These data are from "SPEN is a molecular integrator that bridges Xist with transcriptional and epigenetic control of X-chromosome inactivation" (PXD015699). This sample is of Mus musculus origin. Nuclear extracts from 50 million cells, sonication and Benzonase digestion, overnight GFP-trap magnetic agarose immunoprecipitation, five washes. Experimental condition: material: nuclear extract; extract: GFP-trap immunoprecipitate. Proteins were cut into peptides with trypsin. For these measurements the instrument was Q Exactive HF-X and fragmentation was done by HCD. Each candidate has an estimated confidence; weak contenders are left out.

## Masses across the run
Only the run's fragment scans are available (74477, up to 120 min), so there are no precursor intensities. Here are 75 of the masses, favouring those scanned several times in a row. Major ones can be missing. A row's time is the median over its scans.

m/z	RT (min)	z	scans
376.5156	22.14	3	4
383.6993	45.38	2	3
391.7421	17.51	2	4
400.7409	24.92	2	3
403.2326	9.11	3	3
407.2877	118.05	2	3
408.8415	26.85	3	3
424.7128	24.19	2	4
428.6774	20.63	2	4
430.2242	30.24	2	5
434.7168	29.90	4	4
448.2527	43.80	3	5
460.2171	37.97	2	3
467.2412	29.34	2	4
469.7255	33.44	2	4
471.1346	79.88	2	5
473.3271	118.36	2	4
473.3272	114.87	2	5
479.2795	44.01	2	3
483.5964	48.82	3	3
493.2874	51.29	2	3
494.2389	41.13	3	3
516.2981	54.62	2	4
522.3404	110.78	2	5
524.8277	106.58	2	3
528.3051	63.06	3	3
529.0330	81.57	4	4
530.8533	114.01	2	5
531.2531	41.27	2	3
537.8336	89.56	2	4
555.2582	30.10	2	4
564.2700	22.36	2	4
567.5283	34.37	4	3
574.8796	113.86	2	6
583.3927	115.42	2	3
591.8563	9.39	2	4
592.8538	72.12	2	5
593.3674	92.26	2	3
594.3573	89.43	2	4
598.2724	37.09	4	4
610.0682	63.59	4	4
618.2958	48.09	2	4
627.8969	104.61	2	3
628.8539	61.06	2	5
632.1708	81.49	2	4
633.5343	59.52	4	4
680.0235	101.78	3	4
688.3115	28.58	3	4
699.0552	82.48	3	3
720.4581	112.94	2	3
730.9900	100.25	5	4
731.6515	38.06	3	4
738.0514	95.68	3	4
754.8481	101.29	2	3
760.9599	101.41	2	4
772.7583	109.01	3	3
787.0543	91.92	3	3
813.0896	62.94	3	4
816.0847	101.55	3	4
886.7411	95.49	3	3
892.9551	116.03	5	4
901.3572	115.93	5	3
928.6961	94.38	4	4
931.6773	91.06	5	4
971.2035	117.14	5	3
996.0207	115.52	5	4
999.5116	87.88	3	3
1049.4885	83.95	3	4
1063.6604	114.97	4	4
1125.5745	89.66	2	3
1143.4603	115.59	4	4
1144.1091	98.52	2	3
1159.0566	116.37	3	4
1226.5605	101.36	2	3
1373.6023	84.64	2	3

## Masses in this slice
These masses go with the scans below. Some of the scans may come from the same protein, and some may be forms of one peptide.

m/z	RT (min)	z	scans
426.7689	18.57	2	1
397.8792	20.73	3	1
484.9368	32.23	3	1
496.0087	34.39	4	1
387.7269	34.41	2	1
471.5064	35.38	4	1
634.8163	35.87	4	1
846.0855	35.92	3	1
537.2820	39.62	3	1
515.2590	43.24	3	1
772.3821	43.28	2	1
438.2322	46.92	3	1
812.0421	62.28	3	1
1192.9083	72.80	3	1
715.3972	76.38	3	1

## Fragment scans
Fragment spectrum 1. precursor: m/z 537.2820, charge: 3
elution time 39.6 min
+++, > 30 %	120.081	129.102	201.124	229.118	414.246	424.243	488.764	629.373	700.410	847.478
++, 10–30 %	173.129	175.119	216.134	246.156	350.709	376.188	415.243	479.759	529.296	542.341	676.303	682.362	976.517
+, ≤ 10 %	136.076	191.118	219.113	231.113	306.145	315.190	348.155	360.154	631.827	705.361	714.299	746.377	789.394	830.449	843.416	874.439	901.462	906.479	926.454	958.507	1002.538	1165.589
Interpretation: TVFPYKQENQISR
How sure: high, 99%
Alternatives: -
Protein: Cytoskeleton-associated protein 2 (Ckap2, Q3V1H1)
Explained peaks:
175.12: y1
746.38: y6
874.44: y7
1002.54: y8
1165.59: y9
631.83: y10^2
705.36: y11^2
201.12: b2
173.13: a2
120.08: imm F
136.08: imm Y

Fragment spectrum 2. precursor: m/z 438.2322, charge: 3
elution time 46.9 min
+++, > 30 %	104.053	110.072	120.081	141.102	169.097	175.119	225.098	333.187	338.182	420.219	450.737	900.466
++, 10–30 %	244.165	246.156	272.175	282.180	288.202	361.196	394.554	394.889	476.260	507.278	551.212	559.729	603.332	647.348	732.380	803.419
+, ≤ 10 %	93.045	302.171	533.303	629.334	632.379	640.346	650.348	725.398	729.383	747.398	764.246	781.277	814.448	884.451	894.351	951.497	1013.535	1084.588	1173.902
Interpretation: MPALPAENKWR
How sure: high, 99%
Alternatives: -
Protein: Centrosomal protein of 41 kDa (Cep41, Q99NF3)
Explained peaks:
175.12: y1
361.20: y2
603.33: y4
302.17: y4^2
732.38: y5
803.42: y6
900.47: y7
450.74: y7^2
507.28: y8^2
1084.59: y9
394.55: y10^3
282.18: internal PAL
104.05: imm M
394.89: y10^3 13C

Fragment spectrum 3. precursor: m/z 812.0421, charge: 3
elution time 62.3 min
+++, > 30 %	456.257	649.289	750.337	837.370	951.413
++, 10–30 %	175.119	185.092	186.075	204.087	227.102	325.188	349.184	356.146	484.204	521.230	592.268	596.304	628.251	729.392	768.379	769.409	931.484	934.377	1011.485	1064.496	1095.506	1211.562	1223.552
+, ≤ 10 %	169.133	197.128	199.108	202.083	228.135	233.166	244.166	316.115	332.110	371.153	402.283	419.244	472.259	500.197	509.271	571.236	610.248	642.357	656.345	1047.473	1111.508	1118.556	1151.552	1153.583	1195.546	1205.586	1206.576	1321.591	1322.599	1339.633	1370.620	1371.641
Interpretation: GSPEEQSPSPVQFINSTGAGDSSR
How sure: high, 99%
Alternatives: -
Protein: Centrosomal protein of 41 kDa (Cep41, Q99NF3)
Explained peaks:
175.12: y1
349.18: y3
521.23: y5
592.27: y6
649.29: y7
750.34: y8
837.37: y9
951.41: y10
1064.50: y11
1211.56: y12
1339.63: y13
768.38: y15^2
371.15: b4
500.20: b5
628.25: b6
1223.55: b12
1370.62: b13
934.38: y10-NH3
1047.47: y11-NH3
1322.60: y13-NH3
610.25: b6-H2O
169.13: internal PV-CO
185.09: internal SP
197.13: internal PV
199.11: internal PE-CO
202.08: internal NS
227.10: internal PE
228.14: internal VQ
325.19: internal PVQ
356.15: internal PEE
484.20: internal PEEQ
509.27: internal PSPVQ
571.24: internal PEEQS

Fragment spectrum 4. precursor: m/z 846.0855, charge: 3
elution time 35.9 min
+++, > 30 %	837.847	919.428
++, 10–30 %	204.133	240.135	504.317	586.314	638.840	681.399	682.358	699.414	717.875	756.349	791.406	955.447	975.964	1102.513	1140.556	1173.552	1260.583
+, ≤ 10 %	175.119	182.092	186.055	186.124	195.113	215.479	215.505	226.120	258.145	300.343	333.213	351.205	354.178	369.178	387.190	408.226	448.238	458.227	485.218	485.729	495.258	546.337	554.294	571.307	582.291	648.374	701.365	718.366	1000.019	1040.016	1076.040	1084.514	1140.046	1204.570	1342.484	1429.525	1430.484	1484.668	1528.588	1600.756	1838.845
Interpretation: KEEAKLPQQSHSAFGAASSSSGFGK
How sure: high, 99%
Alternatives: -
Protein: ATP-dependent RNA helicase DDX42 (Ddx42, Q810A7)
Explained peaks:
204.13: y2
351.21: y3
408.23: y4
495.26: y5
582.29: y6
756.35: y8
955.45: y11
1102.51: y12
1173.55: y13
1260.58: y14
1484.67: y16
919.43: y19^2
975.96: y20^2
1040.02: y21^2
1140.05: y23^2
1204.57: y24^2
258.15: b2
387.19: b3
458.23: b4
586.31: b5
699.41: b6
638.84: b11^2
682.36: b12^2
717.88: b13^2
791.41: b14^2
186.12: y2-H2O
1084.51: y12-H2O
240.14: b2-H2O
369.18: b3-H2O
681.40: b6-H2O
226.12: internal PQ
354.18: internal PQQ
1140.56: y23^2 13C

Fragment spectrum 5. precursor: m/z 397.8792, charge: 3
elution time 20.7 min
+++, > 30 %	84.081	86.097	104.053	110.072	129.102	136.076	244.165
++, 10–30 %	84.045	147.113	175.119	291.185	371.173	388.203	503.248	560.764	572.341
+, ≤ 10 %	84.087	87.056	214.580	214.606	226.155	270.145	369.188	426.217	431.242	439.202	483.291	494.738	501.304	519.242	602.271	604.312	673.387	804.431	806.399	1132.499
Interpretation: KMQMTAEKPK
How sure: high, 99%
Alternatives: -
Protein: Cytoskeleton-associated protein 2 (Ckap2, Q3V1H1)
Explained peaks:
147.11: y1
244.17: y2
501.30: y4
572.34: y5
673.39: y6
804.43: y7
388.20: b3
519.24: b4
129.10: y1-H2O
226.16: y2-H2O
483.29: y4-H2O
371.17: b3-NH3
84.05: imm E-H2O
84.08: imm K-NH3
104.05: imm M

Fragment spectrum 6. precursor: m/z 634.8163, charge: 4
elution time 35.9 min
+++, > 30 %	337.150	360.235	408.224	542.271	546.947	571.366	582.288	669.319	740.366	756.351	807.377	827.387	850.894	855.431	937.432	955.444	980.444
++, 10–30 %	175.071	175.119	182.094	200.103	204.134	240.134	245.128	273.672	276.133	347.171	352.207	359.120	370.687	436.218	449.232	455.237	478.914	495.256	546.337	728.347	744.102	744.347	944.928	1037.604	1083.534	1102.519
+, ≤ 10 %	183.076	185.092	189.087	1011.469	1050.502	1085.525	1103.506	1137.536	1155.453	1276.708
The same neutral mass as scan 4, at another charge and at about the same time. Recurring here: scan 4's y2, y4, y5, y6, y8, y11 and y12.
Interpretation: KEEAKLPQQSHSAFGAASSSSGFGK
How sure: fairly high, 90%
Alternatives: -
Protein: ATP-dependent RNA helicase DDX42 (Ddx42, Q810A7)
Explained peaks:
204.13: y2
408.22: y4
495.26: y5
582.29: y6
669.32: y7
756.35: y8
827.39: y9
955.44: y11
1102.52: y12
455.24: b12^3
478.91: b13^3
546.95: b15^3
855.43: b16^2
937.43: y11-H2O
240.13: b2-H2O
185.09: b3-H2O^2
175.07: internal SS
200.10: internal GAA
276.13: internal AFG
347.17: internal AFGA

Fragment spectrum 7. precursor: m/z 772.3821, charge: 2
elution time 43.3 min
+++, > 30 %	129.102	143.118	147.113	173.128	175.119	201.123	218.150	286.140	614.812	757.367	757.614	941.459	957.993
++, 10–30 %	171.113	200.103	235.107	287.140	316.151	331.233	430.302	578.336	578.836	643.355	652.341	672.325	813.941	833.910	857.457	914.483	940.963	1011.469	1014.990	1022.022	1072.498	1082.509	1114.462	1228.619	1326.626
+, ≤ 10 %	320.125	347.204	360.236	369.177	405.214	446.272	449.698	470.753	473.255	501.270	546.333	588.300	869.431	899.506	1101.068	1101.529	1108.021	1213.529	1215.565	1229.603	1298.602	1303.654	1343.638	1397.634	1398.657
Interpretation: SLDPADERDDVLAK
How sure: high, 99%
Alternatives: -
Protein: Transcriptional repressor p66-beta (Gatad2b, Q8VHR5)
Explained peaks:
147.11: y1
218.15: y2
331.23: y3
430.30: y4
473.26: y8^2
1228.62: y11
614.81: y11^2
1343.64: y12
672.33: y12^2
201.12: b2
316.15: b3
1114.46: b10
1213.53: b11
1326.63: b12
129.10: y1-H2O
173.13: a2

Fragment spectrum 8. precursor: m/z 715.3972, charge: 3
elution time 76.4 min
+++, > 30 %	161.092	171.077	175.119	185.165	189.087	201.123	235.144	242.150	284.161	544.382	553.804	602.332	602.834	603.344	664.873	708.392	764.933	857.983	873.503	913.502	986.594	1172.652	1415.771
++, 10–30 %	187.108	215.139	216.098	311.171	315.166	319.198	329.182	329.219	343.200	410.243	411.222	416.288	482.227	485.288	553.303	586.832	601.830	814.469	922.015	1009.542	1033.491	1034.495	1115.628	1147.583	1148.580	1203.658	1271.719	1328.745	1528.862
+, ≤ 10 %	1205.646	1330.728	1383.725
Interpretation: STLQSVISGVGELDVDKGLVK
How sure: high, 99%
Alternatives: -
Protein: Centrosomal protein of 41 kDa (Cep41, Q99NF3)
Explained peaks:
416.29: y4
544.38: y5
873.50: y8
986.59: y9
1115.63: y10
1172.65: y11
586.83: y11^2
1271.72: y12
1328.75: y13
664.87: y13^2
1415.77: y14
708.39: y14^2
1528.86: y15
764.93: y15^2
814.47: y16^2
857.98: y17^2
922.02: y18^2
189.09: b2
485.29: y9-NH3^2
913.50: y18-NH3^2
171.08: b2-H2O
284.16: b3-H2O
161.09: a2
187.11: internal SV
201.12: internal IS
215.14: internal TL
216.10: internal QS
242.15: internal LQ
311.17: internal LQS-H2O
315.17: internal QSV
329.18: internal LQS
343.20: internal TLQ

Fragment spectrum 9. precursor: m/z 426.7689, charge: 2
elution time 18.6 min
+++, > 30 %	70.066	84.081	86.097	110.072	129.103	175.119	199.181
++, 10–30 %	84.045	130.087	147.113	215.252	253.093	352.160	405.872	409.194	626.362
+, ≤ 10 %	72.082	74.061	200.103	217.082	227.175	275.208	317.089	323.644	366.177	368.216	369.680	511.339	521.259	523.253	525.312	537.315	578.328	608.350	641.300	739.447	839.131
Interpretation: LIDHVKK
How sure: high, 99%
Alternatives: -
Protein: ATP-dependent RNA helicase DDX42 (Ddx42, Q810A7)
Explained peaks:
147.11: y1
275.21: y2
511.34: y4
626.36: y5
739.45: y6
227.18: b2
578.33: b5
129.10: y1-H2O
130.09: y1-NH3
608.35: y5-H2O
199.18: a2
253.09: internal DH
352.16: internal DHV
366.18: internal IDH
72.08: imm V
84.08: imm K-NH3
86.10: imm L/I
110.07: imm H

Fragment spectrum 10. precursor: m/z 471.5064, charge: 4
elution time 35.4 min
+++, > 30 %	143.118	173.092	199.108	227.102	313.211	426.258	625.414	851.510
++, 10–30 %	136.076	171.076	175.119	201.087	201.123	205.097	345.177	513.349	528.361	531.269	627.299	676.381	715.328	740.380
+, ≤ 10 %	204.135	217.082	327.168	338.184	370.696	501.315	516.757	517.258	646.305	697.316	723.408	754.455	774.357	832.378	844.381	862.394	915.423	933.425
Interpretation: TDKTPDGFAVPEPPKRK
How sure: high, 99%
Alternatives: -
Protein: ATP-dependent RNA helicase DDX42 (Ddx42, Q810A7)
Explained peaks:
528.36: y4
625.41: y5
313.21: y5^2
754.46: y6
851.51: y7
426.26: y7^2
217.08: b2
345.18: b3
173.09: b3^2
715.33: b7
862.39: b8
933.43: b9
516.76: b10^2
327.17: b3-H2O
697.32: b7-H2O
844.38: b8-H2O
915.42: b9-H2O
199.11: internal TP
205.10: internal GF
227.10: internal PE
517.26: b10^2 13C

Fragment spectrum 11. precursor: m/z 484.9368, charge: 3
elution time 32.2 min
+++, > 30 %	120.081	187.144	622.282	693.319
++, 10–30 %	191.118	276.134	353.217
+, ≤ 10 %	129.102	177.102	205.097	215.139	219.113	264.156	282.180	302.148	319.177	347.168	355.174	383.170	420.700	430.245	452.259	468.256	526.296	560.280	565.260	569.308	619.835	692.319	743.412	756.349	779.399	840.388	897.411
Interpretation: TLTSGHLQGKPWK
How sure: fairly high, 90%
Alternatives: -
Protein: Centrosomal protein of 41 kDa (Cep41, Q99NF3)
Explained peaks:
430.25: y3
743.41: y6
569.31: y10^2
619.84: y11^2
215.14: b2
129.10: y1-H2O
187.14: a2

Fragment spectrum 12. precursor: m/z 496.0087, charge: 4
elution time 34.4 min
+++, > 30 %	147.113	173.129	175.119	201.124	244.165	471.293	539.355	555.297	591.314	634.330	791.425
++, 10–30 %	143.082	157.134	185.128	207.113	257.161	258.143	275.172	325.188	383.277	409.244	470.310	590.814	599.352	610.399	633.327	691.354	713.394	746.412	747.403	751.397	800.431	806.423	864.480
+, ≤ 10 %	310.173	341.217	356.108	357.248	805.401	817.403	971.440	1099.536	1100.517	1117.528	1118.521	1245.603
Compared with scan 1, the neutral mass is about 371.18 Da heavier. Shared peaks include scan 1's b2. Moved by the same mass, divided by the ion's charge: that scan's y7 to 1245.60 (y10 here), y10^2 to 817.40 (y13^2 here).
Interpretation: TVFPYKQENQISRDQK
How sure: fairly high, 90%
Alternatives: -
Protein: Cytoskeleton-associated protein 2 (Ckap2, Q3V1H1)
Explained peaks:
147.11: y1
275.17: y2
633.33: y5
746.41: y6
1245.60: y10
817.40: y13^2
201.12: b2
257.16: y2-H2O
258.14: y2-NH3
1099.54: y9-H2O
1100.52: y9-NH3
173.13: a2

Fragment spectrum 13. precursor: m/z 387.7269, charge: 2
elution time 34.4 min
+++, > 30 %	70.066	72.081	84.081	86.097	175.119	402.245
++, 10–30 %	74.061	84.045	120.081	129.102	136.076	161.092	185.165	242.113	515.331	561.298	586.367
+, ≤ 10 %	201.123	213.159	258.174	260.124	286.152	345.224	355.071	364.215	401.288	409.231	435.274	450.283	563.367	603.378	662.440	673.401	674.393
Interpretation: TSALGLGR
How sure: high, 99%
Alternatives: -
Protein: N-myc proto-oncogene protein (Mycn, P03966)
Explained peaks:
175.12: y1
345.22: y3
402.25: y4
515.33: y5
586.37: y6
673.40: y7
260.12: b3
242.11: b3-H2O
74.06: a1
161.09: a2
86.10: imm L/I

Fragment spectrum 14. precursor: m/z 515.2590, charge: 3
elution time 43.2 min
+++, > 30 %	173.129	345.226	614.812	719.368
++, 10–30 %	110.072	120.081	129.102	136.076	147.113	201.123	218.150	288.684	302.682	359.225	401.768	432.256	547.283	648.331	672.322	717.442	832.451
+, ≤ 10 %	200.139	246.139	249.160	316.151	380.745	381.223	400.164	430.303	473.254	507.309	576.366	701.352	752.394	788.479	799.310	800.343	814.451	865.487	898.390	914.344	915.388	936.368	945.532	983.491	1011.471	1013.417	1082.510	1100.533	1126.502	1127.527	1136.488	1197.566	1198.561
Same neutral mass as scan 7, in a different charge state and at about the same time. The peaks in common include that scan's b2, b3, y1, y2, y4, y8^2, y11^2 and y12^2.
Interpretation: SLDPADERDDVLAK
How sure: fairly high, 90%
Alternatives: -
Protein: Transcriptional repressor p66-beta (Gatad2b, Q8VHR5)
Explained peaks:
147.11: y1
218.15: y2
430.30: y4
473.25: y8^2
614.81: y11^2
672.32: y12^2
201.12: b2
316.15: b3
129.10: y1-H2O
200.14: y2-H2O
173.13: a2

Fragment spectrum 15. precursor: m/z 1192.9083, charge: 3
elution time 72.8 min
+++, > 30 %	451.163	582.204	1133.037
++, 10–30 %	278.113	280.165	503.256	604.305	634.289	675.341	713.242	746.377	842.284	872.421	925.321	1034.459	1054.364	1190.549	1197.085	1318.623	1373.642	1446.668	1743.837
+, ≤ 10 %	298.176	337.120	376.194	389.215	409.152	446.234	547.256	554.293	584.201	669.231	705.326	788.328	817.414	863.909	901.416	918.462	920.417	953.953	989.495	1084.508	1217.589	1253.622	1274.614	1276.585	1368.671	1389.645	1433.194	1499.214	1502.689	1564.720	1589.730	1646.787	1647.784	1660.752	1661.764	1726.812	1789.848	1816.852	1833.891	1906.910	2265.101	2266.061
Interpretation: NIPGFNNSGNISSAPVTYPSIGAQGVNNTASGNNSR
How sure: fairly high, 90%
Alternatives: -
Protein: ATP-dependent RNA helicase DDX42 (Ddx42, Q810A7)
Explained peaks:
376.19: y3
547.26: y5
634.29: y6
705.33: y7
920.42: y9
1034.46: y10
1190.55: y12
1389.65: y14
1446.67: y15
1646.79: y17
1743.84: y18
872.42: y18^2
1906.91: y19
953.95: y19^2
901.42: b9
1373.64: b14
1833.89: b18
1726.81: y18-NH3
863.91: y18-NH3^2
1589.73: y32-NH3^2
1816.85: b18-NH3
280.17: internal PVT-H2O
298.18: internal PVT
554.29: internal PSIGAQ
1647.78: y17 13C

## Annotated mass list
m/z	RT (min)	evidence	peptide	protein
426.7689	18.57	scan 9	LIDHVKK	Ddx42
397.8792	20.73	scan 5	KMQMTAEKPK	Ckap2
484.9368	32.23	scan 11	TLTSGHLQGKPWK	Cep41
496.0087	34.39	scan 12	TVFPYKQENQISRDQK	Ckap2
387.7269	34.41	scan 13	TSALGLGR	Mycn
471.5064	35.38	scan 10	TDKTPDGFAVPEPPKRK	Ddx42
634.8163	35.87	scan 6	KEEAKLPQQSHSAFGAASSSSGFGK	Ddx42
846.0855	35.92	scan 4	KEEAKLPQQSHSAFGAASSSSGFGK	Ddx42
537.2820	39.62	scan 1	TVFPYKQENQISR	Ckap2
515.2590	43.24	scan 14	SLDPADERDDVLAK	Gatad2b
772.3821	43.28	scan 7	SLDPADERDDVLAK	Gatad2b
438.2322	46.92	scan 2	MPALPAENKWR	Cep41
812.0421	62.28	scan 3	GSPEEQSPSPVQFINSTGAGDSSR	Cep41
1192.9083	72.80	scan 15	NIPGFNNSGNISSAPVTYPSIGAQGVNNTASGNNSR	Ddx42
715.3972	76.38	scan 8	STLQSVISGVGELDVDKGLVK	Cep41

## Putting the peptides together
- Scans 1, 5 and 12: 3 peptides of Cytoskeleton-associated protein 2 (Ckap2, Q3V1H1). These scans cover residues 52-67 and 152-161 of its 664 residues.
- Scans 2, 3, 8 and 11: 4 peptides of Centrosomal protein of 41 kDa (Cep41, Q99NF3). These scans cover residues 113-157, 291-301 and 361-373 of its 373 residues.
- Scans 4, 6, 9, 10 and 15: 4 peptides of ATP-dependent RNA helicase DDX42 (Ddx42, Q810A7). These scans cover residues 26-50, 387-393, 763-798 and 907-923 of its 929 residues.